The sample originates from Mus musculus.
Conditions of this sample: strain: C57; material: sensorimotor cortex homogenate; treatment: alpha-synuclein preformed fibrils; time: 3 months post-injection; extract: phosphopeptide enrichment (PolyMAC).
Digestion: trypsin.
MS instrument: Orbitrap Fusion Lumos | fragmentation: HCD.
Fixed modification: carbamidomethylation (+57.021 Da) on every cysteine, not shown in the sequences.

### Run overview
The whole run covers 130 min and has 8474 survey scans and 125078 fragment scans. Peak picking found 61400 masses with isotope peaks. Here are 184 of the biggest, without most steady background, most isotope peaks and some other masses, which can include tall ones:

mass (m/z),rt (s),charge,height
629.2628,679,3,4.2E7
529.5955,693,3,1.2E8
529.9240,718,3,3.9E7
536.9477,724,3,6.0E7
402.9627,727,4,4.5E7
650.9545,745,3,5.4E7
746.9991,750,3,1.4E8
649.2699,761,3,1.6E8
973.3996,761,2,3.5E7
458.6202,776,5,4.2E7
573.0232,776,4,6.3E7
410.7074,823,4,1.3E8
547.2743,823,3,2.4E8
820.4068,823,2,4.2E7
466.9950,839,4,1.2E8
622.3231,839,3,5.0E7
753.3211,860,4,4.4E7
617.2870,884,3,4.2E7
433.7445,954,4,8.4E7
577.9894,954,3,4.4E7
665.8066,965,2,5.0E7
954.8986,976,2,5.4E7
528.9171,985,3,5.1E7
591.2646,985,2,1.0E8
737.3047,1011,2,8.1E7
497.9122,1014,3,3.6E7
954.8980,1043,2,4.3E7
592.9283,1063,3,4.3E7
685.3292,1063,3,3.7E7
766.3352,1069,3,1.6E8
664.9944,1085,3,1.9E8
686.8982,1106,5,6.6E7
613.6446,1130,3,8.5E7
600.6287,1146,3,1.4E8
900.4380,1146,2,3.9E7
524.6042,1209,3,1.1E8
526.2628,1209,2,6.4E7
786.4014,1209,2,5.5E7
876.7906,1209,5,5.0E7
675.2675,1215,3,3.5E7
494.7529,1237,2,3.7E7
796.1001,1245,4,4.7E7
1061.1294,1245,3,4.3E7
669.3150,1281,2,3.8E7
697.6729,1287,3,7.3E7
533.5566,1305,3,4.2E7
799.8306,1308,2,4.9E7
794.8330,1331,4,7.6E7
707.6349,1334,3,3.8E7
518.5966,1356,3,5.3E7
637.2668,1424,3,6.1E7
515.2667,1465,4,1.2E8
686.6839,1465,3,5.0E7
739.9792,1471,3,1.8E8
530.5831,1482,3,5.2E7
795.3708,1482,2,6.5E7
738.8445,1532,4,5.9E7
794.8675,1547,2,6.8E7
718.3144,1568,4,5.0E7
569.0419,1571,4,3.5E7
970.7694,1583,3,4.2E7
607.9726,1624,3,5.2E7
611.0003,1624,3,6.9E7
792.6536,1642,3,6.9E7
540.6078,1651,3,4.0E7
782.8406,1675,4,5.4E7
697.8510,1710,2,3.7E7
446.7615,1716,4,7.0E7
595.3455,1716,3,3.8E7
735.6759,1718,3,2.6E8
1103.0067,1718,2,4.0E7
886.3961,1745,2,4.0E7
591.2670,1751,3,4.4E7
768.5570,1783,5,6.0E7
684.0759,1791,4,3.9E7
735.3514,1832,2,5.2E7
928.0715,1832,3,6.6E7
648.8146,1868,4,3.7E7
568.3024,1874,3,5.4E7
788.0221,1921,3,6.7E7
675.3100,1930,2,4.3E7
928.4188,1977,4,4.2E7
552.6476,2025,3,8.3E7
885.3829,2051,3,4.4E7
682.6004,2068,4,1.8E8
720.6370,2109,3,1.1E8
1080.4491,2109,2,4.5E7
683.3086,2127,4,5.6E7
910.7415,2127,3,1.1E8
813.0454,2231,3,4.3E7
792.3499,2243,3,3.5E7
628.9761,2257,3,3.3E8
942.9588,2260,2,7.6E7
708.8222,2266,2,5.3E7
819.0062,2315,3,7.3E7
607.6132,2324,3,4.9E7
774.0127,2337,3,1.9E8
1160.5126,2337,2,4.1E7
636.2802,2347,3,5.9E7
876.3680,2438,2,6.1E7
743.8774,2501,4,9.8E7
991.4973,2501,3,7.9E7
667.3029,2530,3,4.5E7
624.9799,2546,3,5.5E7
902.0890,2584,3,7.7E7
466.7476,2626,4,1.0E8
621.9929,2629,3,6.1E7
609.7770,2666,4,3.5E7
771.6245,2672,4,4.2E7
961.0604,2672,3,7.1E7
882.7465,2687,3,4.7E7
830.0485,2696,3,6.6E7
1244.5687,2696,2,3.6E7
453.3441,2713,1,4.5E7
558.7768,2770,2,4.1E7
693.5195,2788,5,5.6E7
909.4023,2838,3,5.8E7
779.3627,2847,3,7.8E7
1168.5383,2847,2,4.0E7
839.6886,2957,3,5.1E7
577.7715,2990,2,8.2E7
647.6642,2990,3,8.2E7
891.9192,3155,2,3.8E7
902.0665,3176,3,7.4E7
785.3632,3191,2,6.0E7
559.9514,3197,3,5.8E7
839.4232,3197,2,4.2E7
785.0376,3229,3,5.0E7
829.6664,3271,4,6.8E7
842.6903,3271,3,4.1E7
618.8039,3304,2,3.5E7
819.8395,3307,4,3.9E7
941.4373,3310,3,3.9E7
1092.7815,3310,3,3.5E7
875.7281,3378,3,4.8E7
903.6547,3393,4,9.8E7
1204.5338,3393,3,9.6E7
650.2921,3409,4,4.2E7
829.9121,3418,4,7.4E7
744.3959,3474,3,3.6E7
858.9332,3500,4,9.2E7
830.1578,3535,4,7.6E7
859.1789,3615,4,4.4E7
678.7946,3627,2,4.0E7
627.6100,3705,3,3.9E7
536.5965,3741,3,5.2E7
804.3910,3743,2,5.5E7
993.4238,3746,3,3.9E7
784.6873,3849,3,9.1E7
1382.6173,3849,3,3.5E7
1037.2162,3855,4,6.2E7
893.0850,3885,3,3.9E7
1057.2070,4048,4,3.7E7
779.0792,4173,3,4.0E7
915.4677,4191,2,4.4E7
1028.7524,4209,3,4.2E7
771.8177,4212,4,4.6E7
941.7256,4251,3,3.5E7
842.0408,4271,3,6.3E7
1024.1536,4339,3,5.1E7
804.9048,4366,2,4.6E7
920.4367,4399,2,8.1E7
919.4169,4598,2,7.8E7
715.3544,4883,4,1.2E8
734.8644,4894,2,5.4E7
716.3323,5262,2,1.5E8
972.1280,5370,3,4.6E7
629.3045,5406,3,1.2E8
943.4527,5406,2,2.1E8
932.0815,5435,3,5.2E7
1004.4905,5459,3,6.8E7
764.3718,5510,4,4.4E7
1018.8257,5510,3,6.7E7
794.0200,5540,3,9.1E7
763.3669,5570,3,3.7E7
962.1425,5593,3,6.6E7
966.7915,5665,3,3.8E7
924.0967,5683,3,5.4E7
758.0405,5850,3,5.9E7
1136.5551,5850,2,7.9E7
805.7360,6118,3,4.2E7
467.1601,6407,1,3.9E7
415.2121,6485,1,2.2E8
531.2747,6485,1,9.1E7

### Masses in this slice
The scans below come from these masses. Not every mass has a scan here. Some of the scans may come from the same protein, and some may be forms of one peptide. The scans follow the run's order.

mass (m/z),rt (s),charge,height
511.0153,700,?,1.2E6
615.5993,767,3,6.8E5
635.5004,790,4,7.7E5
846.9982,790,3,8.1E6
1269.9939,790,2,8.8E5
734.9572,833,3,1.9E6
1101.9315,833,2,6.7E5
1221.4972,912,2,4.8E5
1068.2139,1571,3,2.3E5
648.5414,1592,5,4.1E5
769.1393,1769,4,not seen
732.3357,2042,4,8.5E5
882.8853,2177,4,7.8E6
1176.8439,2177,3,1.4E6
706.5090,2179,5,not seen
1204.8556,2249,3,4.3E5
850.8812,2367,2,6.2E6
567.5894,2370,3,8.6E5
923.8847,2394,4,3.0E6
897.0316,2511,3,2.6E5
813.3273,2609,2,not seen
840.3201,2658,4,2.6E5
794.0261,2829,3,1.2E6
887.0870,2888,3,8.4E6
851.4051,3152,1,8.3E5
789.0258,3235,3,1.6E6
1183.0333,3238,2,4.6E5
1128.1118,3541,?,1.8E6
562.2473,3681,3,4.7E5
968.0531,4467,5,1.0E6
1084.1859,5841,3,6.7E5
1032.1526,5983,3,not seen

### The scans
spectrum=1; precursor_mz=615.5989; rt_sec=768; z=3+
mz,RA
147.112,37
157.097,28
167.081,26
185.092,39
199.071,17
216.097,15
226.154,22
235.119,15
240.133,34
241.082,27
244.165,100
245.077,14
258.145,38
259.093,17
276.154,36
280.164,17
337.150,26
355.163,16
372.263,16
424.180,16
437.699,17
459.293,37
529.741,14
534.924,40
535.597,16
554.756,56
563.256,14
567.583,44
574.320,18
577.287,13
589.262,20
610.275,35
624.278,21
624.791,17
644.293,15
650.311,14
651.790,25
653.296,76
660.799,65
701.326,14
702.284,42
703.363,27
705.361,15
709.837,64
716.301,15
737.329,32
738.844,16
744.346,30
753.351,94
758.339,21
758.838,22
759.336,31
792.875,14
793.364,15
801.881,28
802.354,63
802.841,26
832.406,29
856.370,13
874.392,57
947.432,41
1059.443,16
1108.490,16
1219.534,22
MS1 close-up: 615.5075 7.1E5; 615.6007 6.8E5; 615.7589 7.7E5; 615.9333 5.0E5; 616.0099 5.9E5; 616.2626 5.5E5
Ion assignments: 147.112 = y1, 157.097 = int(SP-CO), 167.081 = int(SP-H2O), 185.092 = int(SP), 235.119 = int(PH), 241.082 = int(EE-H2O), 258.145 = y2-H2O, 259.093 = int(EE), 276.154 = y2, 437.699 = y8²⁺, 554.756 = y10²⁺, 563.256 = y5, 567.583 = y16³⁺, 589.262 = y11-H3PO4²⁺, 624.791 = y12-H3PO4²⁺, 650.311 = y6, 653.296 = y13-H3PO4²⁺, 702.284 = y13²⁺, 709.837 = y14-H3PO4²⁺, 737.329 = y7, 753.351 = y15-H3PO4²⁺, 758.838 = y14²⁺, 759.336 = y14²⁺ isotope, 801.881 = y16-H3PO4²⁺, 802.354 = y15²⁺, 856.370 = y8-H2O, 874.392 = y8, 1108.490 = y10
Peptide call: GSPSLGAS[+79.9663]PHHSSTGEEK (confidence 99%)

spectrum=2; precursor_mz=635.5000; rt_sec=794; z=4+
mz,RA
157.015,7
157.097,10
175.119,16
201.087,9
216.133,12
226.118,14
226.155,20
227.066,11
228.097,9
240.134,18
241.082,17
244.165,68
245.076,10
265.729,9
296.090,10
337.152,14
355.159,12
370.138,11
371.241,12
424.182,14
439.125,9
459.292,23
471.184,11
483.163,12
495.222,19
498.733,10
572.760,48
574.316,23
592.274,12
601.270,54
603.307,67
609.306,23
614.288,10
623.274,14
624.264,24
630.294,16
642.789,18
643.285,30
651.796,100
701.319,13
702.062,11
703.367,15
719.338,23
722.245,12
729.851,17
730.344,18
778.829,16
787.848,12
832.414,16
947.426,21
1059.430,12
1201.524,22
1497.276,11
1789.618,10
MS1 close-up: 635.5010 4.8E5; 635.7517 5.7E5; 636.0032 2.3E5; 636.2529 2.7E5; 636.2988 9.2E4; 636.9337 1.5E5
Ion assignments: 157.097 = int(GV), 201.087 = int(AE), 216.133 = int(SK), 226.155 = y2-H2O, 227.066 = int(ED-H2O), 240.134 = b2-NH3, 244.165 = y2, 245.076 = int(ED), 370.138 = b6²⁺, 459.292 = y4, 483.163 = b8-H2O²⁺, 572.760 = y10-H3PO4²⁺, 574.316 = y5, 601.270 = y11-H3PO4²⁺, 651.796 = y12-H3PO4²⁺, 701.319 = y13-H3PO4²⁺, 703.367 = y6, 722.245 = b6-NH3, 729.851 = y14-H3PO4²⁺, 778.829 = y14²⁺, 832.414 = y7, 947.426 = y8, 1201.524 = y11-H3PO4
Peptide call: QKS[+79.9663]DAEEDGVTGS[+79.9663]QDEEDSKPK (confidence 99%)

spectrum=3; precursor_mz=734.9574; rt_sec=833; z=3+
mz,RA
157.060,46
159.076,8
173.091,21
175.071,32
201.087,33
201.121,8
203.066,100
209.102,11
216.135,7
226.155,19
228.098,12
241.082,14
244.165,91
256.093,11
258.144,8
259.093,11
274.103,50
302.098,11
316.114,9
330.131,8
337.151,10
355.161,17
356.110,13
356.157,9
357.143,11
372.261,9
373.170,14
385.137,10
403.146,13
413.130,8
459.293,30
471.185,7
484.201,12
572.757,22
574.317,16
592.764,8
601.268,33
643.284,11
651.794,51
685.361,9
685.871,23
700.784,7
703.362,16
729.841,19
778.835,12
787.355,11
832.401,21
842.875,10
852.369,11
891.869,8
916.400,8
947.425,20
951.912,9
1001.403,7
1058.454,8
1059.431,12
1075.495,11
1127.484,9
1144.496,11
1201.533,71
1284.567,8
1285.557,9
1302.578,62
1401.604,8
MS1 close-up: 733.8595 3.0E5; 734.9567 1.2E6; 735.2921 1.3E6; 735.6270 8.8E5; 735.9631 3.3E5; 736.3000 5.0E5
Against scan 2, this peptide measures about 336.12 Da lighter. Shared peaks include that scan's y2, y4, y5, y6, y7, y8 and y14²⁺.
Ion assignments: 159.076 = int(TG), 173.091 = int(AE-CO), 175.071 = a2, 201.087 = int(AE), 203.066 = b2, 216.135 = int(SK), 226.155 = y2-H2O, 241.082 = int(EE-H2O), 244.165 = y2, 256.093 = b3-H2O, 258.144 = int(GVT), 259.093 = int(EE), 274.103 = b3, 302.098 = int(EDG), 316.114 = int(DAE), 330.131 = int(AEE), 372.261 = y3, 373.170 = int(DGVT), 385.137 = b4-H2O, 403.146 = b4, 459.293 = y4, 572.757 = y10-H3PO4²⁺, 574.317 = y5, 601.268 = y11-H3PO4²⁺, 651.794 = y12-H3PO4²⁺, 700.784 = y12²⁺, 703.362 = y6, 729.841 = y14-H3PO4²⁺, 778.835 = y14²⁺, 787.355 = y15-H3PO4²⁺, 832.401 = y7, 916.400 = y17-H3PO4²⁺, 947.425 = y8, 951.912 = y18-H3PO4²⁺, 1058.454 = y9-NH3, 1075.495 = y9, 1201.533 = y11-H3PO4, 1302.578 = y12-H3PO4
Peptide call: SDAEEDGVTGS[+79.9663]QDEEDSKPK (confidence 99%)

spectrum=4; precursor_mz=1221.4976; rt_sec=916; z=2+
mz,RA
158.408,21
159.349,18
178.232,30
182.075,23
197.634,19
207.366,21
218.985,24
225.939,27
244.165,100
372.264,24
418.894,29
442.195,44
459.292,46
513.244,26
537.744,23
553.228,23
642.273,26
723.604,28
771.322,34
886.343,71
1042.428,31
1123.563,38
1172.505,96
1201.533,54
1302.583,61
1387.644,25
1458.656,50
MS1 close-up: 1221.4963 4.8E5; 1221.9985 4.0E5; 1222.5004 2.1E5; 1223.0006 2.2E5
Against scan 3, the neutral mass is about 239.13 Da heavier. Shared peaks include that scan's y2, y3 and y4. Moved by the same mass: that scan's b2 to 442.195 (b4 here), b4 to 642.273 (b6 here).
Ion assignments: 244.165 = y2, 372.264 = y3, 442.195 = b4, 459.292 = y4, 642.273 = b6, 771.322 = b7, 886.343 = b8, 1042.428 = b10, 1172.505 = p-H3PO4²⁺, 1201.533 = y11-H3PO4, 1302.583 = y12-H3PO4, 1458.656 = y14-H3PO4
Peptide call: [-17.0265]-QKSDAEEDGVTGS[+79.9663]QDEEDSKPK (confidence 80%); alternatively [-17.0265]-QKSDAEEDGVTGSQDEEDS[+79.9663]KPK (confidence 5%)
Localization is not certain.

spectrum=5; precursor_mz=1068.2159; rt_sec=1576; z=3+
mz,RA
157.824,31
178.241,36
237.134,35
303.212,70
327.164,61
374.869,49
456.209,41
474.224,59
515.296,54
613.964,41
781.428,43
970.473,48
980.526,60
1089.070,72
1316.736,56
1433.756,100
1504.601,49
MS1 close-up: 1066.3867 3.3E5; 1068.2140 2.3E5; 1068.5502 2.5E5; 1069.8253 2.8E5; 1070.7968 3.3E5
Ion assignments: 303.212 = y2, 327.164 = b3-H2O, 456.209 = b4-H2O, 474.224 = b4, 515.296 = y4, 781.428 = y15-H3PO4²⁺, 980.526 = y9-H3PO4, 1089.070 = y20²⁺, 1433.756 = y14-H3PO4
Peptide call: ESKEPTQKPSPHPVKPLTAAPVEAS[+79.9663]PDRK selected as M+1 (confidence 90%)

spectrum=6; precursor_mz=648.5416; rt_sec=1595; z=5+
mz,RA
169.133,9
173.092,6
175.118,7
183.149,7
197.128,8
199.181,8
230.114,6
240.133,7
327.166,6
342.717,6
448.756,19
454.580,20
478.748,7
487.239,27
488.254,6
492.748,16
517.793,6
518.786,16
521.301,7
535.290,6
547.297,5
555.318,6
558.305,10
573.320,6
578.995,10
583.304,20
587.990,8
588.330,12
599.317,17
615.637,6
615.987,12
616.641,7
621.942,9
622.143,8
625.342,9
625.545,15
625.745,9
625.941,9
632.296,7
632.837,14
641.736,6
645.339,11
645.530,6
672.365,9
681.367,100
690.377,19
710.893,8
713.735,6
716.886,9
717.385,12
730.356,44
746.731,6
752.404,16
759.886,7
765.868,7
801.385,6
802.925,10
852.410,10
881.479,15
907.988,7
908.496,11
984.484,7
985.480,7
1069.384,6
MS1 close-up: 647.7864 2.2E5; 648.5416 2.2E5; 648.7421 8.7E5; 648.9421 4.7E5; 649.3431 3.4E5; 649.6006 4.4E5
Ion assignments: 169.133 = int(PV-CO), 173.092 = int(TA), 175.118 = y1, 197.128 = int(PV), 230.114 = int(TQ), 240.133 = int(AAP), 327.166 = int(PTQ), 342.717 = y5²⁺, 448.756 = y7²⁺, 487.239 = y12³⁺, 492.748 = b9-H2O²⁺, 518.786 = y9-H3PO4²⁺, 583.304 = y10-H3PO4²⁺, 625.342 = int(PDRKQ), 632.296 = y10²⁺, 632.837 = y11-H3PO4²⁺, 681.367 = b6, 716.886 = y13-H3PO4²⁺, 717.385 = y13-H3PO4²⁺ isotope, 730.356 = y12²⁺, 752.404 = y14-H3PO4²⁺, 765.868 = y13²⁺, 801.385 = y14²⁺, 802.925 = y15-H3PO4²⁺, 852.410 = b24³⁺, 881.479 = b17-H2O²⁺, 907.988 = y17-H3PO4²⁺, 908.496 = y17-H3PO4²⁺ isotope, 984.484 = b9-H2O, 985.480 = b9-NH3
Peptide call: EPTQKPSPHPVKPLTAAPVEAS[+79.9663]PDRKQPR (confidence 90%)

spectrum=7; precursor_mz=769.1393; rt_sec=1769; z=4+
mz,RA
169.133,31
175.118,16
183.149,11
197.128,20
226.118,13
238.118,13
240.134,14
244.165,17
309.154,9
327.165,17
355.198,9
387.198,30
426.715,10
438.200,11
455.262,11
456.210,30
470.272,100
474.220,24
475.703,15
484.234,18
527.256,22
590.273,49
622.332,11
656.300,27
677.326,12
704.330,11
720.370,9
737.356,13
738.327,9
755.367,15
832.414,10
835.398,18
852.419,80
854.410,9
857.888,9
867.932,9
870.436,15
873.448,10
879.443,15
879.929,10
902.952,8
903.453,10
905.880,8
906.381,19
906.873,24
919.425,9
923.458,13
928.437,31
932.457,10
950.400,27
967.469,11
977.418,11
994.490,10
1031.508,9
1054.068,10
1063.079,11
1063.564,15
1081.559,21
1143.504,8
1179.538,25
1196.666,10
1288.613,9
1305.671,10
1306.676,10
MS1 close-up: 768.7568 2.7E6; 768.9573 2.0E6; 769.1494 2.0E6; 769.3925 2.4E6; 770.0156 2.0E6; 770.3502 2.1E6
Ion assignments: 175.118 = y1, 240.134 = int(AAP), 327.165 = b3-H2O, 355.198 = int(KEP), 387.198 = y3, 426.715 = y8-H3PO4²⁺, 455.262 = int(PTQK), 456.210 = b4-H2O, 474.220 = b4, 475.703 = y8²⁺, 527.256 = y5-H3PO4, 656.300 = y6-H3PO4, 755.367 = y7-H3PO4, 852.419 = y8-H3PO4, 923.458 = y9-H3PO4, 950.400 = y8, 994.490 = y10-H3PO4, 1054.068 = b20-NH3²⁺, 1305.671 = y13-H3PO4, 1306.676 = y13-H3PO4 isotope
Peptide call: ESKEPTQKPSPHPVKPLTAAPVEAS[+79.9663]PDR (confidence 90%)

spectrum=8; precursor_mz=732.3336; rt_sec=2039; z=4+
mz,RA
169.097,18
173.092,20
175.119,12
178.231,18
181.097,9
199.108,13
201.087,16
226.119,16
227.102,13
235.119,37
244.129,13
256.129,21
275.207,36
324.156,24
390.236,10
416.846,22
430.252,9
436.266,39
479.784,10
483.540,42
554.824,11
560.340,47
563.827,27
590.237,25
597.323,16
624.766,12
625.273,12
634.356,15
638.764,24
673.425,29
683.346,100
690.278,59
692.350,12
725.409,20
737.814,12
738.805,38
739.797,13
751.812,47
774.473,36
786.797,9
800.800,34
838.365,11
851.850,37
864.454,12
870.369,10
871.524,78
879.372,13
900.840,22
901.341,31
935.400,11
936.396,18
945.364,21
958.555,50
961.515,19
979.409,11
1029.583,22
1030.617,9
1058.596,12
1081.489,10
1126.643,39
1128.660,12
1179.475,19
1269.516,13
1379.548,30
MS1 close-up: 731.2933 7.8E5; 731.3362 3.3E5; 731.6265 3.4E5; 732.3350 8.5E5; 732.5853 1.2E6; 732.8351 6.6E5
Ion assignments: 169.097 = int(PA), 173.092 = a2, 181.097 = int(PT-H2O), 199.108 = int(PT), 201.087 = b2, 227.102 = int(EP), 235.119 = int(PH), 244.129 = int(DK), 256.129 = int(PAS), 275.207 = y2, 324.156 = int(PPE), 390.236 = y3, 436.266 = y8²⁺, 479.784 = y9²⁺, 554.824 = y11-H2O²⁺, 560.340 = y5, 563.827 = y11²⁺, 597.323 = int(PTIGLD), 673.425 = y6, 690.278 = b13-H3PO4²⁺, 725.409 = y14²⁺, 738.805 = b14-H3PO4²⁺, 774.473 = y7, 851.850 = b16-H3PO4²⁺, 871.524 = y8, 900.840 = b16²⁺, 901.341 = b16²⁺ isotope, 958.555 = y9, 979.409 = b19-H3PO4²⁺, 1029.583 = y10, 1126.643 = y11, 1379.548 = b13-H3PO4
Peptide call: AEPHSEDDSRDAS[+79.9663]PPEPASPTIGLDKK (confidence 60%); alternatively AEPHS[+79.9663]EDDSRDASPPEPASPTIGLDKK (confidence 20%); alternatively AEPHSEDDS[+79.9663]RDASPPEPASPTIGLDKK (confidence 10%)
Localization is not certain.

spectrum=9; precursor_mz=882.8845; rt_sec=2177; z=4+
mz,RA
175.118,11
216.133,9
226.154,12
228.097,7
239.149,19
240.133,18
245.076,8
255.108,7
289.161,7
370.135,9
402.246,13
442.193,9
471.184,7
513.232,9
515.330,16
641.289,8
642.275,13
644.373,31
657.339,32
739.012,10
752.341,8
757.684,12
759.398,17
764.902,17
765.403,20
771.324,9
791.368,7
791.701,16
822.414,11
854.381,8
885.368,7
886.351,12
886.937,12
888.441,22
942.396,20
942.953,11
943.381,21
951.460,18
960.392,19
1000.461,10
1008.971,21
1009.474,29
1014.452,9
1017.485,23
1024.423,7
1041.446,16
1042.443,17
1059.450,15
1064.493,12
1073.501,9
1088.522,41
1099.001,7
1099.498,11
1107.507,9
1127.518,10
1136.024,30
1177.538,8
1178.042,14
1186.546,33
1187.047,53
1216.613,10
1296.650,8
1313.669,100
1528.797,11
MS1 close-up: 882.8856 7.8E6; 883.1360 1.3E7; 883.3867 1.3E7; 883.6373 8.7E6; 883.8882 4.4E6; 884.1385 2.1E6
Ion assignments: 175.118 = y1, 216.133 = int(KS), 226.154 = int(KP), 239.149 = b2-H2O, 240.133 = b2-NH3, 245.076 = int(ED), 289.161 = y2, 402.246 = y3, 442.193 = b4-NH3, 513.232 = b5-NH3, 515.330 = y4, 641.289 = b6-H2O, 642.275 = b6-NH3, 644.373 = y5, 657.339 = y11²⁺, 759.398 = y6, 764.902 = y13²⁺, 765.403 = y13²⁺ isotope, 822.414 = y14²⁺, 886.937 = y15²⁺, 888.441 = y7, 951.460 = y16²⁺, 960.392 = b9, 1000.461 = y8-NH3, 1008.971 = y17²⁺, 1009.474 = y17²⁺ isotope, 1017.485 = y8, 1041.446 = b10-H2O, 1042.443 = b10-H2O isotope, 1059.450 = b10, 1064.493 = y18-NH3²⁺, 1088.522 = y9, 1107.507 = y19-H3PO4²⁺, 1136.024 = y20-H3PO4²⁺, 1186.546 = y21-H3PO4²⁺, 1187.047 = y21-H3PO4²⁺ isotope, 1216.613 = y10, 1296.650 = y11-NH3, 1313.669 = y11, 1528.797 = y13
Peptide call: QKSDAEEDGVTGS[+79.9663]QDEEDSKPKAEEDEILNR (confidence 98%)

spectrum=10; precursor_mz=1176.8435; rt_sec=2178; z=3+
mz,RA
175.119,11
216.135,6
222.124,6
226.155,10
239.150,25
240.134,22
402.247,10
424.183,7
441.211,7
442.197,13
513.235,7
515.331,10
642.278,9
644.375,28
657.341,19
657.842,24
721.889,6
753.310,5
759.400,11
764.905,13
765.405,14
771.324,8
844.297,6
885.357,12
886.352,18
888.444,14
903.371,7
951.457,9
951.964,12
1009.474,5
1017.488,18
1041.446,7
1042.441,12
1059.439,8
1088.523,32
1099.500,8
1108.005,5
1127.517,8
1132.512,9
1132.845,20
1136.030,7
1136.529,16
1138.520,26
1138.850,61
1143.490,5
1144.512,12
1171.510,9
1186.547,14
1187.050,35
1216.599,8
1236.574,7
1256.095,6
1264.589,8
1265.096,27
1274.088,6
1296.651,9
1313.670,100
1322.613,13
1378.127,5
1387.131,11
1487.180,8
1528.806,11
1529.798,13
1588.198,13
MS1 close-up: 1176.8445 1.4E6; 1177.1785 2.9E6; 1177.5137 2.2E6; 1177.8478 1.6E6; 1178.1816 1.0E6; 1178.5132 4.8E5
Same neutral mass as scan 9, at another charge and at about the same time. The peaks in common include that scan's y7, y8, y9, y11, y11²⁺, y13, y13²⁺ and y16²⁺.
Ion assignments: 175.119 = y1, 216.135 = int(KS), 226.155 = int(KP), 239.150 = b2-H2O, 240.134 = b2-NH3, 402.247 = y3, 441.211 = b4-H2O, 442.197 = b4-NH3, 513.235 = b5-NH3, 515.331 = y4, 642.278 = b6-NH3, 644.375 = y5, 657.341 = y11²⁺, 657.842 = y11²⁺ isotope, 759.400 = y6, 764.905 = y13²⁺, 765.405 = y13²⁺ isotope, 771.324 = b7-NH3, 885.357 = b8-H2O, 886.352 = b8-NH3, 888.444 = y7, 903.371 = b8, 951.457 = y16²⁺, 951.964 = y16²⁺ isotope, 1017.488 = y8, 1041.446 = b10-H2O, 1042.441 = b10-NH3, 1088.523 = y9, 1136.030 = y20-H3PO4²⁺, 1136.529 = y20-H3PO4²⁺ isotope, 1143.490 = b11-NH3, 1186.547 = y21-H3PO4²⁺, 1187.050 = y21-H3PO4²⁺ isotope, 1264.589 = y23-H3PO4²⁺, 1296.651 = y11-NH3, 1313.670 = y11, 1528.806 = y13, 1529.798 = y13 isotope
Peptide call: QKSDAEEDGVTGS[+79.9663]QDEEDSKPKAEEDEILNR (confidence 95%)

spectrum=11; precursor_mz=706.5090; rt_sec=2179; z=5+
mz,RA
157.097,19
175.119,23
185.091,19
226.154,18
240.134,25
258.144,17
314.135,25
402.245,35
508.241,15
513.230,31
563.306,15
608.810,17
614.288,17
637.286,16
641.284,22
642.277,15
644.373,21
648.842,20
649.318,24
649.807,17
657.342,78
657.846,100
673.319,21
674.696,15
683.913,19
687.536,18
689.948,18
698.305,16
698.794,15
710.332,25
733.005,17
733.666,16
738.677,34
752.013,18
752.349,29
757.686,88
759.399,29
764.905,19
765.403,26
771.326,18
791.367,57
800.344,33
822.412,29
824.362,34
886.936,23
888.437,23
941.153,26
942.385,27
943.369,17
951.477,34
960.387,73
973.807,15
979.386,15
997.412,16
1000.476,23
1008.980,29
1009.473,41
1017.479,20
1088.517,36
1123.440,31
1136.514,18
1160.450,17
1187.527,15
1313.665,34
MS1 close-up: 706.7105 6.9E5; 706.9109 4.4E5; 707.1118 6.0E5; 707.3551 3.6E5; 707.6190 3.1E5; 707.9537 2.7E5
The same neutral mass as scan 10, in a different charge state and at about the same time. Shared peaks include that scan's y5, y6, y7, y8, y9, y11, y11²⁺ and y13²⁺.
Ion assignments: 175.119 = y1, 240.134 = b2-NH3, 258.144 = int(GVT), 402.245 = y3, 513.230 = b5-NH3, 608.810 = y10²⁺, 641.284 = b6-H2O, 642.277 = b6-NH3, 644.373 = y5, 657.342 = y11²⁺, 657.846 = y11²⁺ isotope, 759.399 = y6, 764.905 = y13²⁺, 765.403 = y13²⁺ isotope, 771.326 = y19³⁺, 822.412 = y14²⁺, 886.936 = y15²⁺, 888.437 = y7, 942.385 = b9-H2O, 960.387 = b9, 1008.980 = y17²⁺, 1009.473 = y17²⁺ isotope, 1017.479 = y8, 1088.517 = y9, 1313.665 = y11
Peptide call: QKSDAEEDGVTGS[+79.9663]QDEEDSKPKAEEDEILNR (confidence 55%); alternatively QKSDAEEDGVT[+79.9663]GSQDEEDSKPKAEEDEILNR (confidence 40%)
Localization is not certain.

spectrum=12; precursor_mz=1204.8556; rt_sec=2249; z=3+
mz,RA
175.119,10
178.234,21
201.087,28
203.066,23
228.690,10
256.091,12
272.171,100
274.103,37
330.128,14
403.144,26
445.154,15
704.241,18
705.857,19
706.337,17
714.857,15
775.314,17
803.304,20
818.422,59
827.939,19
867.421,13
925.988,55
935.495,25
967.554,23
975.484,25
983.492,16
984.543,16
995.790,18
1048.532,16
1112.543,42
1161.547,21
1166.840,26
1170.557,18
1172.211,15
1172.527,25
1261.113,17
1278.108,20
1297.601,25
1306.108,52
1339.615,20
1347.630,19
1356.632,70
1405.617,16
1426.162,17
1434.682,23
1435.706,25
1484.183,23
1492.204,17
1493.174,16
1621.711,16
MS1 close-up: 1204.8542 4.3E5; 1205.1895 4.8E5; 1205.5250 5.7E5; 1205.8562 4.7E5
Relative to scan 3, the neutral mass is about 1409.69 Da heavier. Shared peaks include that scan's b2, b3 and b4. Shifted by that mass, divided by the ion's charge: that scan's y12²⁺ to 1405.617 (y24²⁺ here).
Ion assignments: 175.119 = y1, 201.087 = int(AE), 203.066 = b2, 256.091 = b3-H2O, 272.171 = y2, 274.103 = b3, 330.128 = int(AEE), 403.144 = b4, 445.154 = int(DAEE), 704.241 = b7, 705.857 = y12-H3PO4²⁺, 775.314 = a8, 803.304 = b8, 818.422 = y14-H3PO4²⁺, 867.421 = y14²⁺, 925.988 = y16-H3PO4²⁺, 935.495 = y7, 983.492 = y17-H3PO4²⁺, 1112.543 = y19-H3PO4²⁺, 1161.547 = y19²⁺, 1172.211 = p-H3PO4³⁺, 1306.108 = y23-H3PO4²⁺, 1356.632 = y24-H3PO4²⁺, 1405.617 = y24²⁺, 1434.682 = y26-H3PO4²⁺, 1492.204 = y27-H3PO4²⁺
Peptide call: SDAEEDGVTGSQDEEDSKPKAEEDEILNRS[+79.9663]PR (confidence 98%)

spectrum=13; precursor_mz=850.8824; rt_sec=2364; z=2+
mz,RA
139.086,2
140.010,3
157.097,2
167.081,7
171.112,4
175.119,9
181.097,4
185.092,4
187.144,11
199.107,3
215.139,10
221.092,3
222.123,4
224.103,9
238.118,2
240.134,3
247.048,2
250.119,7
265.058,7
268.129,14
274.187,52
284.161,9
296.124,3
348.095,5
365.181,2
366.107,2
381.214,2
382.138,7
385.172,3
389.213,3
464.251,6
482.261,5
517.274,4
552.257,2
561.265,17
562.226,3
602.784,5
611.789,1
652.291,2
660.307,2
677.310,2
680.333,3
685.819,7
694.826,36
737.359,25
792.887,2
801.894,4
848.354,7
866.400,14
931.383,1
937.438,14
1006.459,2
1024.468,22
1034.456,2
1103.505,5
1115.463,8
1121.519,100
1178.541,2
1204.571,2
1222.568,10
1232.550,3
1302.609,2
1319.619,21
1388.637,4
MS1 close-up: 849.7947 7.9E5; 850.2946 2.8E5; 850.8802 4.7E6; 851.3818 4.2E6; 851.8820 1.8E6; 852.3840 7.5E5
Ion assignments: 157.097 = int(PS-CO), 167.081 = int(PS-H2O), 171.112 = int(PT-CO), 175.119 = y1, 181.097 = int(PT-H2O), 185.092 = int(PS), 187.144 = a2, 199.107 = int(PT), 215.139 = b2, 221.092 = int(GY), 247.048 = int(S[+79.9663]P-H2O), 265.058 = int(S[+79.9663]P), 274.187 = y2, 284.161 = b3-H3PO4, 348.095 = int(S[+79.9663]PT-H2O), 366.107 = int(S[+79.9663]PT), 381.214 = b4-H3PO4, 382.138 = b3, 385.172 = int(PSAE), 389.213 = y3, 482.261 = b5-H3PO4, 517.274 = y4, 552.257 = y10-H2O²⁺, 561.265 = y10²⁺, 562.226 = b5-H2O, 602.784 = y11-H2O²⁺, 611.789 = y11²⁺, 660.307 = y12²⁺, 680.333 = y5, 694.826 = y13-H3PO4²⁺, 737.359 = y6, 801.894 = p-H3PO4²⁺, 866.400 = y7, 937.438 = y8, 1006.459 = y9-H2O, 1024.468 = y9, 1103.505 = y10-H2O, 1121.519 = y10, 1222.568 = y11, 1319.619 = y12, 1388.637 = y13-H3PO4
Peptide call: TLS[+79.9663]PTPSAEGYQDVR (confidence 99%)

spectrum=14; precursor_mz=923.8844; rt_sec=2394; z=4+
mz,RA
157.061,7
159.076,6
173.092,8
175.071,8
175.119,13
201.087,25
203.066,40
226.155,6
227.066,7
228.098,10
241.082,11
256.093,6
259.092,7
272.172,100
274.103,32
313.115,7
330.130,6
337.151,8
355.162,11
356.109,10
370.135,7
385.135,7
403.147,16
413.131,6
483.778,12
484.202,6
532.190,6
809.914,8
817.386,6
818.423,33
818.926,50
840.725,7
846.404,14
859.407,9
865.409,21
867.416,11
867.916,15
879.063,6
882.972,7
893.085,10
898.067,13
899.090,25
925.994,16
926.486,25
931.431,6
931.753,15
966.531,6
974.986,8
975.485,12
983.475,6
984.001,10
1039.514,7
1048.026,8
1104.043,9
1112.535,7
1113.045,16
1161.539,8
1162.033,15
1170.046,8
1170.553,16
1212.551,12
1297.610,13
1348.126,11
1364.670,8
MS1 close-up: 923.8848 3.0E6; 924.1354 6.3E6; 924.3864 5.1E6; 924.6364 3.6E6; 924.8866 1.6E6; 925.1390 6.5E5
Compared with scan 12, the neutral mass is about 79.96 Da heavier. Recurring here: that scan's b2, b3, b4, y1, y2, y14²⁺ and y19²⁺.
Ion assignments: 159.076 = int(TG), 173.092 = int(AE-CO), 175.071 = a2, 175.119 = y1, 201.087 = int(AE), 203.066 = b2, 226.155 = int(KP), 241.082 = int(EE-H2O), 256.093 = b3-H2O, 259.092 = int(EE), 272.172 = y2, 274.103 = b3, 330.130 = int(AEE), 355.162 = y5²⁺, 385.135 = b4-H2O, 403.147 = b4, 483.778 = y8-H3PO4²⁺, 532.190 = b5, 818.423 = y14-H3PO4²⁺, 818.926 = y14-H3PO4²⁺ isotope, 867.416 = y14²⁺, 867.916 = y14²⁺ isotope, 925.994 = y16-H3PO4²⁺, 974.986 = y16²⁺, 975.485 = y16²⁺ isotope, 1048.026 = y18-H3PO4²⁺, 1161.539 = y19²⁺, 1162.033 = y19²⁺ isotope
Peptide call: SDAEEDGVTGS[+79.9663]QDEEDSKPKAEEDEILNRS[+79.9663]PR (confidence 55%); alternatively SDAEEDGVT[+79.9663]GSQDEEDSKPKAEEDEILNRS[+79.9663]PR (confidence 35%)
Localization is not certain.

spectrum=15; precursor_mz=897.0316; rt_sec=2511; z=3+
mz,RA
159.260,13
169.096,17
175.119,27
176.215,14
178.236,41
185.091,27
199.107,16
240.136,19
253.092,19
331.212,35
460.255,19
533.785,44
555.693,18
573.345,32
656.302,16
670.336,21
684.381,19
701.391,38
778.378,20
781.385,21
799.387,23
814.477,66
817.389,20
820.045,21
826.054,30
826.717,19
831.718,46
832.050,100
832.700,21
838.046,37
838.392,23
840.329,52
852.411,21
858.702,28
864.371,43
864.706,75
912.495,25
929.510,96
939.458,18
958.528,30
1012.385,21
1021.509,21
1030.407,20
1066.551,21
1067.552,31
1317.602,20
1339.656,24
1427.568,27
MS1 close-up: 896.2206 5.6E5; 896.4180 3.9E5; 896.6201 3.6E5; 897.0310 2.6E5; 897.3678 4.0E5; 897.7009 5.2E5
Ion assignments: 175.119 = y1, 331.212 = y3, 460.255 = y4, 533.785 = y9²⁺, 555.693 = b10-H3PO4²⁺, 573.345 = y5, 670.336 = y12²⁺, 684.381 = y6-NH3, 701.391 = y6, 814.477 = y7, 864.371 = p-H3PO4³⁺, 864.706 = p-H3PO4³⁺ isotope, 912.495 = y8-NH3, 929.510 = y8, 1066.551 = y9, 1339.656 = y12
Peptide call: T[+79.9663]GESARS[+79.9663]EDDAASGEHDIQIEGVR (confidence 35%); alternatively T[+79.9663]GES[+79.9663]ARSEDDAASGEHDIQIEGVR (confidence 35%); alternatively TGES[+79.9663]ARS[+79.9663]EDDAASGEHDIQIEGVR (confidence 20%)
Localization is not certain.

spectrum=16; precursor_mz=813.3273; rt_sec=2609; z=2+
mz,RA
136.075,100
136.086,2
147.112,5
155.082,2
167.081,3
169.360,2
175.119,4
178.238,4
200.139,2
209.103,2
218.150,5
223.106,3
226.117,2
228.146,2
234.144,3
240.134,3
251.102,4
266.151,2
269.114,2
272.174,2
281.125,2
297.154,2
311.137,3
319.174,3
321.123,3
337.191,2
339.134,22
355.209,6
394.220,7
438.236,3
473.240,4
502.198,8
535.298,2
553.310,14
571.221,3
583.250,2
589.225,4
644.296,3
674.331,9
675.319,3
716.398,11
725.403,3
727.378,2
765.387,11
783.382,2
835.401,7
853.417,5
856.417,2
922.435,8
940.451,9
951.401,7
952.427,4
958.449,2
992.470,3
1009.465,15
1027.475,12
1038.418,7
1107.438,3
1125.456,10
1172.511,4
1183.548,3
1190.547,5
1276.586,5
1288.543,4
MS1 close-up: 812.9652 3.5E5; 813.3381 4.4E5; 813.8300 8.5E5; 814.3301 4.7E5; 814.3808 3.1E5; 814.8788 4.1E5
Ion assignments: none made
Peptide call: unassigned

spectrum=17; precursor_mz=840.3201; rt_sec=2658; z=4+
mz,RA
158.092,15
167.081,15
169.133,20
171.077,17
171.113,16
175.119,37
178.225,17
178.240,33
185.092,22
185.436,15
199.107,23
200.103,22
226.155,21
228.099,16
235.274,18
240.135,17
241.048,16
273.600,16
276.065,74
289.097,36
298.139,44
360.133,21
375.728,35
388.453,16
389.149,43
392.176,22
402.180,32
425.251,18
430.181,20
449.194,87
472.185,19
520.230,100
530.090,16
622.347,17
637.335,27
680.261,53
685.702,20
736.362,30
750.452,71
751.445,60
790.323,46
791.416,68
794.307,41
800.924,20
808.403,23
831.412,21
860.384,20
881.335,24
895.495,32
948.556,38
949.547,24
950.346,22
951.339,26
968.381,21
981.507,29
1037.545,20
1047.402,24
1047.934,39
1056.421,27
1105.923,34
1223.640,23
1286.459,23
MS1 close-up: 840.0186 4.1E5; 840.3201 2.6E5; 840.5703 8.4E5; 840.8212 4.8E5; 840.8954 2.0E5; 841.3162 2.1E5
Ion assignments: 158.092 = y1-NH3, 175.119 = y1, 276.065 = b2, 289.097 = int(CAG), 360.133 = int(CAQ), 389.149 = b3, 392.176 = y3, 402.180 = int(LCQ), 449.194 = y4, 520.230 = y5, 680.261 = y6, 790.323 = b6, 794.307 = y7, 881.335 = y8, 950.346 = b7, 951.339 = y9-NH3, 968.381 = y9, 1056.421 = y20-H3PO4²⁺, 1286.459 = y12
Peptide call: DCLCQLCAQPMSSS[+79.9663]PKEASCSSNCAGCGR (confidence 55%); alternatively DCLCQLCAQPMS[+79.9663]SSPKEASCSSNCAGCGR (confidence 20%); alternatively DCLCQLCAQPMSS[+79.9663]SPKEASCSSNCAGCGR (confidence 20%)
Localization is not certain.

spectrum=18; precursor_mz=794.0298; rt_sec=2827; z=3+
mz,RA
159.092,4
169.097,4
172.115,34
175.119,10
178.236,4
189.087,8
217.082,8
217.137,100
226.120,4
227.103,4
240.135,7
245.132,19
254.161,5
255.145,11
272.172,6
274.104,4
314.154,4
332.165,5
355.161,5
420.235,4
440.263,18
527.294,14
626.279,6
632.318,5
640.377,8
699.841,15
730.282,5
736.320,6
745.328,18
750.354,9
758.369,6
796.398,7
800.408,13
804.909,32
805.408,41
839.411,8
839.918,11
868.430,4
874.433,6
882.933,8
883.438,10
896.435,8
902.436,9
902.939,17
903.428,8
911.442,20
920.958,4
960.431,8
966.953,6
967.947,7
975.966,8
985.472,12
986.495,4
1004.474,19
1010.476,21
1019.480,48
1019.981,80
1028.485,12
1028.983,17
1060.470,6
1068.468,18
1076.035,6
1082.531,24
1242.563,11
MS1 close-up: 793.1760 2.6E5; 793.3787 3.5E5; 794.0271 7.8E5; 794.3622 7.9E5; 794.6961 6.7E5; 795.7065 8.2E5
Ion assignments: 169.097 = int(PA), 175.119 = y1, 189.087 = int(SE-CO), 217.082 = int(SE), 217.137 = a2, 245.132 = b2, 254.161 = y2-H2O, 255.145 = y2-NH3, 272.172 = y2, 274.104 = int(SEG), 314.154 = b3-H2O, 332.165 = b3, 440.263 = y4, 527.294 = y5, 640.377 = y6, 699.841 = y12²⁺, 796.398 = y14-NH3²⁺, 800.408 = y7, 804.909 = y14²⁺, 805.408 = y14²⁺ isotope, 839.411 = y15-H3PO4²⁺, 839.918 = y15-H3PO4²⁺ isotope, 882.933 = y16-H3PO4²⁺, 883.438 = y16-H3PO4²⁺ isotope, 911.442 = y8-NH3, 960.431 = y17²⁺, 975.966 = y18-H3PO4²⁺, 1019.480 = y19-H3PO4²⁺, 1019.981 = y19-H3PO4²⁺ isotope, 1068.468 = y19²⁺, 1076.035 = y20-H3PO4²⁺, 1082.531 = y10, 1242.563 = y11
Peptide call: MISEGSS[+79.9663]PIRCPGQCLSPAPR (confidence 95%)

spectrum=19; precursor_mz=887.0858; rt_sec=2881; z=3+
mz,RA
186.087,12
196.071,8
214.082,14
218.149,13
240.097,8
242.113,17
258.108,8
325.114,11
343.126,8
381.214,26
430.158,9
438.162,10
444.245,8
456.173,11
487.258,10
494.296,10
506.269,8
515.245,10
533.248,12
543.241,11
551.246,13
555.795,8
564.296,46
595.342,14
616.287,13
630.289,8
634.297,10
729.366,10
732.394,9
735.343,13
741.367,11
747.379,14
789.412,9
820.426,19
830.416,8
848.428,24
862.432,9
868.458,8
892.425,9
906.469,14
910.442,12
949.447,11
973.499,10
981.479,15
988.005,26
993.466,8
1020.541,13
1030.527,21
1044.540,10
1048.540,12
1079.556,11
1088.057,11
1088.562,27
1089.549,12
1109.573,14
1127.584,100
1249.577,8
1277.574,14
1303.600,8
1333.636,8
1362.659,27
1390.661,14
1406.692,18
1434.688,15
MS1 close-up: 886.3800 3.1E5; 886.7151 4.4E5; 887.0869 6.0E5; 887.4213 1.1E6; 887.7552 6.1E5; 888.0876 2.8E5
Ion assignments: 218.149 = y2, 242.113 = int(PGS), 258.108 = b3-H3PO4, 381.214 = y3, 487.258 = y9²⁺, 494.296 = y4, 506.269 = int(PGHTI), 533.248 = int(PGSPGH), 564.296 = y11²⁺, 595.342 = y5, 732.394 = y6, 789.412 = y7, 868.458 = y8-H2O, 906.469 = y18²⁺, 973.499 = y9, 988.005 = y19²⁺, 993.466 = b9-H3PO4, 1030.527 = y10, 1044.540 = y20²⁺, 1079.556 = y21-NH3²⁺, 1088.057 = y21²⁺, 1088.562 = y21²⁺ isotope, 1109.573 = y11-H2O, 1127.584 = y11, 1434.688 = b14-H3PO4
Peptide call: TS[+79.9663]SESIYSRPGSSIPGSPGHTIYAK (confidence 40%); alternatively T[+79.9663]SSESIYSRPGSSIPGSPGHTIYAK (confidence 35%); alternatively TSS[+79.9663]ESIYSRPGSSIPGSPGHTIYAK (confidence 25%)
Localization is not certain.

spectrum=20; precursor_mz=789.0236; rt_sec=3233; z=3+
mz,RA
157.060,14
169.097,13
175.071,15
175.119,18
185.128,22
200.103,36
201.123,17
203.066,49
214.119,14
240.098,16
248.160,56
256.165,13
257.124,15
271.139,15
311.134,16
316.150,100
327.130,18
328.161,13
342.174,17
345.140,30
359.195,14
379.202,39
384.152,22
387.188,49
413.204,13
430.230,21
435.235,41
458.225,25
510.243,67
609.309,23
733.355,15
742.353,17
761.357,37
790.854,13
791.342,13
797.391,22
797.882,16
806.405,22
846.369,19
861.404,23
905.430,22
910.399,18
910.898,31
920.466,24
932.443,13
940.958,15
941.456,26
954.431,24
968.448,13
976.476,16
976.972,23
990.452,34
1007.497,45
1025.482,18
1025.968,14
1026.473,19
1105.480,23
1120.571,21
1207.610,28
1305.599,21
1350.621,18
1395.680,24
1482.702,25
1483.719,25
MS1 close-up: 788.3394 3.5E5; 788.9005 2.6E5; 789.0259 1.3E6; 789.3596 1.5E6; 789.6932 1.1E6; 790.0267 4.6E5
Ion assignments: 175.071 = a2, 185.128 = int(IA), 200.103 = int(AQ), 201.123 = int(SL), 203.066 = b2, 214.119 = int(AAA), 248.160 = y2, 256.165 = int(IAA), 257.124 = int(QQ), 271.139 = int(AAQ), 316.150 = b3, 328.161 = int(AQQ), 359.195 = a4, 379.202 = y3, 387.188 = b4, 430.230 = a5, 458.225 = b5, 510.243 = y4, 609.309 = y5, 790.854 = y14²⁺, 846.369 = y15-NH3²⁺, 905.430 = y17-H3PO4²⁺, 910.399 = y16-NH3²⁺, 910.898 = y16-NH3²⁺ isotope, 920.466 = y8-H3PO4, 940.958 = y18-H3PO4²⁺, 941.456 = y18-H3PO4²⁺ isotope, 954.431 = y17²⁺, 976.476 = y19-H3PO4²⁺, 976.972 = y19-H3PO4²⁺ isotope, 1007.497 = y9-H3PO4, 1105.480 = y9, 1207.610 = y11-H3PO4, 1305.599 = y11, 1395.680 = y13-H3PO4, 1482.702 = y14-H3PO4
Peptide call: SDIAAAQQSGMSLSNS[+79.9663]KVMMTK (confidence 95%)

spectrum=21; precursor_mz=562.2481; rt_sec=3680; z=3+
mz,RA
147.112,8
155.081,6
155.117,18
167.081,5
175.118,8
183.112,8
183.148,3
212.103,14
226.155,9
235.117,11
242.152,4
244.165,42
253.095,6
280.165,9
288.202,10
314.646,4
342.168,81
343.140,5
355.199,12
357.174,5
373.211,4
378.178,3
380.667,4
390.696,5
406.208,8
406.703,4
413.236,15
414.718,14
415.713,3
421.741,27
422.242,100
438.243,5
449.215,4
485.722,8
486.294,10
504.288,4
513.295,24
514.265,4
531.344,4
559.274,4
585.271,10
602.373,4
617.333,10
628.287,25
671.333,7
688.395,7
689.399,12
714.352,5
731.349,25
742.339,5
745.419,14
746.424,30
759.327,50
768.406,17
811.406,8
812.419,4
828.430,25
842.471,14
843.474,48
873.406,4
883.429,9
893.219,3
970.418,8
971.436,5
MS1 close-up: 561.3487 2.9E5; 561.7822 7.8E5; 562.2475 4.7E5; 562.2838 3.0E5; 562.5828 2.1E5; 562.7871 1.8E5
Ion assignments: 147.112 = y1, 226.155 = y2-H2O, 244.165 = y2, 314.646 = b6-H3PO4²⁺, 355.199 = y3-H2O, 373.211 = y3, 406.208 = y7-NH3²⁺, 414.718 = y7²⁺, 485.722 = b9-H3PO4²⁺, 486.294 = y4, 559.274 = b5, 585.271 = int(PNMLE), 617.333 = y5, 628.287 = b6-H3PO4, 714.352 = y6-NH3, 759.327 = b7-H3PO4, 811.406 = y7-NH3, 828.430 = y7, 970.418 = b9-H3PO4
Peptide call: MDRGVS[+79.9663]MPNMLEPK (confidence 99%)

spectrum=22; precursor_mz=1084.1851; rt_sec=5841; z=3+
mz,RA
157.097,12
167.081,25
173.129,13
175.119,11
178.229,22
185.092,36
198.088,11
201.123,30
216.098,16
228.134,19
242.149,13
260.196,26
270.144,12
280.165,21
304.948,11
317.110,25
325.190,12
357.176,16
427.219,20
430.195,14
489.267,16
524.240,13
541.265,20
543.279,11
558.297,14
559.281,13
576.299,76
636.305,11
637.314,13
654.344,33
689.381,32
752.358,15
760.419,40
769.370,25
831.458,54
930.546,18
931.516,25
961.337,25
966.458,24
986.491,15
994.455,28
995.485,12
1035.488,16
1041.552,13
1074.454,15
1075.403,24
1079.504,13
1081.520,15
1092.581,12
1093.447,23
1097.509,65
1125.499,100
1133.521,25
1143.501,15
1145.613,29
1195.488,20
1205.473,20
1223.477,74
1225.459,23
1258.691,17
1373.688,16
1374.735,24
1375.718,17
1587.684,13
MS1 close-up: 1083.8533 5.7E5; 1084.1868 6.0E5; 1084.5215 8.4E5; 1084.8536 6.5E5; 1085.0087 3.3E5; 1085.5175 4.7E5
Ion assignments: 157.097 = int(PS-CO), 167.081 = int(PS-H2O), 173.129 = int(SL-CO), 185.092 = int(PS), 198.088 = int(SQ-H2O), 201.123 = int(SL), 216.098 = int(SQ), 228.134 = int(NL), 242.149 = int(VAA), 260.196 = y2, 317.110 = int(SND), 357.176 = int(LEN), 427.219 = int(PSLE), 430.195 = int(ISND), 489.267 = y4, 541.265 = int(PSLEN), 576.299 = y5, 654.344 = int(PSLENL), 689.381 = y6, 760.419 = y7, 831.458 = y8, 961.337 = b9-H2O, 994.455 = b10-H3PO4, 1041.552 = y10-NH3, 1075.403 = b10-NH3, 1125.499 = b11-H3PO4, 1145.613 = y11, 1195.488 = a11, 1205.473 = b11-H2O, 1223.477 = b11, 1258.691 = y12
Peptide call: RSYSSS[+79.9663]SGSLMPSLENLDLSQVAAISNDLK selected as M+1 (confidence 15%); alternatively RSYSSSS[+79.9663]GSLMPSLENLDLSQVAAISNDLK selected as M+1 (confidence 15%); alternatively RSYSS[+79.9663]SSGSLMPSLENLDLSQVAAISNDLK selected as M+1 (confidence 15%); alternatively RSYS[+79.9663]SSSGSLMPSLENLDLSQVAAISNDLK selected as M+1 (confidence 15%)
Localization is not certain.

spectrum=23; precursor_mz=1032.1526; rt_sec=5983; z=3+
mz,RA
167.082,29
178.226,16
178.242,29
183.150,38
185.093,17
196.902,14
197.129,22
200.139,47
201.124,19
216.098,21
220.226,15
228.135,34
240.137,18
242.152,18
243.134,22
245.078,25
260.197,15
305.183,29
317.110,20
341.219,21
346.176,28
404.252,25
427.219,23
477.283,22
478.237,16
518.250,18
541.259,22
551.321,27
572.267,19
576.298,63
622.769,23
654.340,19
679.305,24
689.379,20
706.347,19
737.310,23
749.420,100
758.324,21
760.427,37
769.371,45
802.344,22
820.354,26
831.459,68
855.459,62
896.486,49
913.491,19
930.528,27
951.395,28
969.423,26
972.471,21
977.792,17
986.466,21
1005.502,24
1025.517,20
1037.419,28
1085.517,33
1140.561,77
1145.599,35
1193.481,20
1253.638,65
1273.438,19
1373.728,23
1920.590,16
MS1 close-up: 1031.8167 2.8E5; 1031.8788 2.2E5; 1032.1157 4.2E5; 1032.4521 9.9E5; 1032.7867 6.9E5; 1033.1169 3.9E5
Ion assignments: 260.197 = y2, 576.298 = y5, 689.379 = y6, 760.427 = y7, 831.459 = y8, 913.491 = y9-NH3, 930.528 = y9, 1373.728 = y13
Peptide call: S[+79.9663]YSSSSGSLMPSLENLDLSQVAAISNDLK selected as M+1 (confidence 25%); alternatively SYSS[+79.9663]SSGSLMPSLENLDLSQVAAISNDLK selected as M+1 (confidence 10%); alternatively SYS[+79.9663]SSSGSLMPSLENLDLSQVAAISNDLK selected as M+1 (confidence 10%); alternatively SY[+79.9663]SSSSGSLMPSLENLDLSQVAAISNDLK selected as M+1 (confidence 10%)
Localization is not certain.

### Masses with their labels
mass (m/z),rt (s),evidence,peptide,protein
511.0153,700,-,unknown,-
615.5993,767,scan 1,GSPSLGAS[+79.9663]PHHSSTGEEK,Rab11fip5
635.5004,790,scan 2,QKS[+79.9663]DAEEDGVTGS[+79.9663]QDEEDSKPK,Canx
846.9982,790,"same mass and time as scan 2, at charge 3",QKS[+79.9663]DAEEDGVTGS[+79.9663]QDEEDSKPK,Canx
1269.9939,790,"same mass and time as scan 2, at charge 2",QKS[+79.9663]DAEEDGVTGS[+79.9663]QDEEDSKPK,Canx
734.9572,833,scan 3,SDAEEDGVTGS[+79.9663]QDEEDSKPK,Canx
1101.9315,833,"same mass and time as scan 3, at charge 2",SDAEEDGVTGS[+79.9663]QDEEDSKPK,Canx
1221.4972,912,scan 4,[-17.0265]-QKSDAEEDGVTGS[+79.9663]QDEEDSKPK (site uncertain),Canx
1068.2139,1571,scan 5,ESKEPTQKPSPHPVKPLTAAPVEAS[+79.9663]PDRK selected as M+1,Rab11fip5
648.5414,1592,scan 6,EPTQKPSPHPVKPLTAAPVEAS[+79.9663]PDRKQPR,Rab11fip5
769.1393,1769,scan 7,ESKEPTQKPSPHPVKPLTAAPVEAS[+79.9663]PDR,Rab11fip5
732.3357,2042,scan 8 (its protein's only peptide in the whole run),AEPHSEDDSRDAS[+79.9663]PPEPASPTIGLDKK (site uncertain),Samd14 (rests on one peptide)
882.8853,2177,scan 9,QKSDAEEDGVTGS[+79.9663]QDEEDSKPKAEEDEILNR,Canx
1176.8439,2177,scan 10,QKSDAEEDGVTGS[+79.9663]QDEEDSKPKAEEDEILNR,Canx
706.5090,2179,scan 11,QKSDAEEDGVTGS[+79.9663]QDEEDSKPKAEEDEILNR (site uncertain),Canx
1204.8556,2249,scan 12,SDAEEDGVTGSQDEEDSKPKAEEDEILNRS[+79.9663]PR,Canx
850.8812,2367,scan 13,TLS[+79.9663]PTPSAEGYQDVR,Ablim1
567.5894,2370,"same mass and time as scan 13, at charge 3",TLS[+79.9663]PTPSAEGYQDVR,Ablim1
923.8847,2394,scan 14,SDAEEDGVTGS[+79.9663]QDEEDSKPKAEEDEILNRS[+79.9663]PR (site uncertain),Canx
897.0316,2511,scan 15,T[+79.9663]GESARS[+79.9663]EDDAASGEHDIQIEGVR (site uncertain),Svop
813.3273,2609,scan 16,unknown,-
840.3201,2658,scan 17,DCLCQLCAQPMSSS[+79.9663]PKEASCSSNCAGCGR (site uncertain),Ablim1
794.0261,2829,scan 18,MISEGSS[+79.9663]PIRCPGQCLSPAPR,Mapk8ip2
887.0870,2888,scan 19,TS[+79.9663]SESIYSRPGSSIPGSPGHTIYAK (site uncertain),Ablim1
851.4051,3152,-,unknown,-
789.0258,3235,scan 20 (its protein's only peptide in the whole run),SDIAAAQQSGMSLSNS[+79.9663]KVMMTK,Septin8 (rests on one peptide)
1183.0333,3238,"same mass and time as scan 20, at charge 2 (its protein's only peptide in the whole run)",SDIAAAQQSGMSLSNS[+79.9663]KVMMTK,Septin8 (rests on one peptide)
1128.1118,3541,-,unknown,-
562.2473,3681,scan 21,MDRGVS[+79.9663]MPNMLEPK,Ablim1
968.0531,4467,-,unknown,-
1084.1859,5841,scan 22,RSYSSS[+79.9663]SGSLMPSLENLDLSQVAAISNDLK selected as M+1 (only a guess),"Nefl, if the peptide is right"
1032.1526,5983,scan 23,S[+79.9663]YSSSSGSLMPSLENLDLSQVAAISNDLK selected as M+1 (only a guess),"Nefl, if the peptide is right"

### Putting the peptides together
- Scans 1, 5, 6 and 7: 4 peptides of Rab11 family-interacting protein 5 (Rab11fip5, Q8R361). These scans cover residues 479-496 and 506-537 of its 645 residues.
- Scans 2, 3, 4, 9, 10, 11, 12 and 14: 4 peptides of Calnexin (Canx, P35564). These scans cover residues 551-584 of its 591 residues.
- Scans 13, 17, 19 and 21: 4 peptides of Actin-binding LIM protein 1 (Ablim1, Q8K4G5). These scans cover residues 203-231, 395-419, 473-487 and 784-797 of its 861 residues.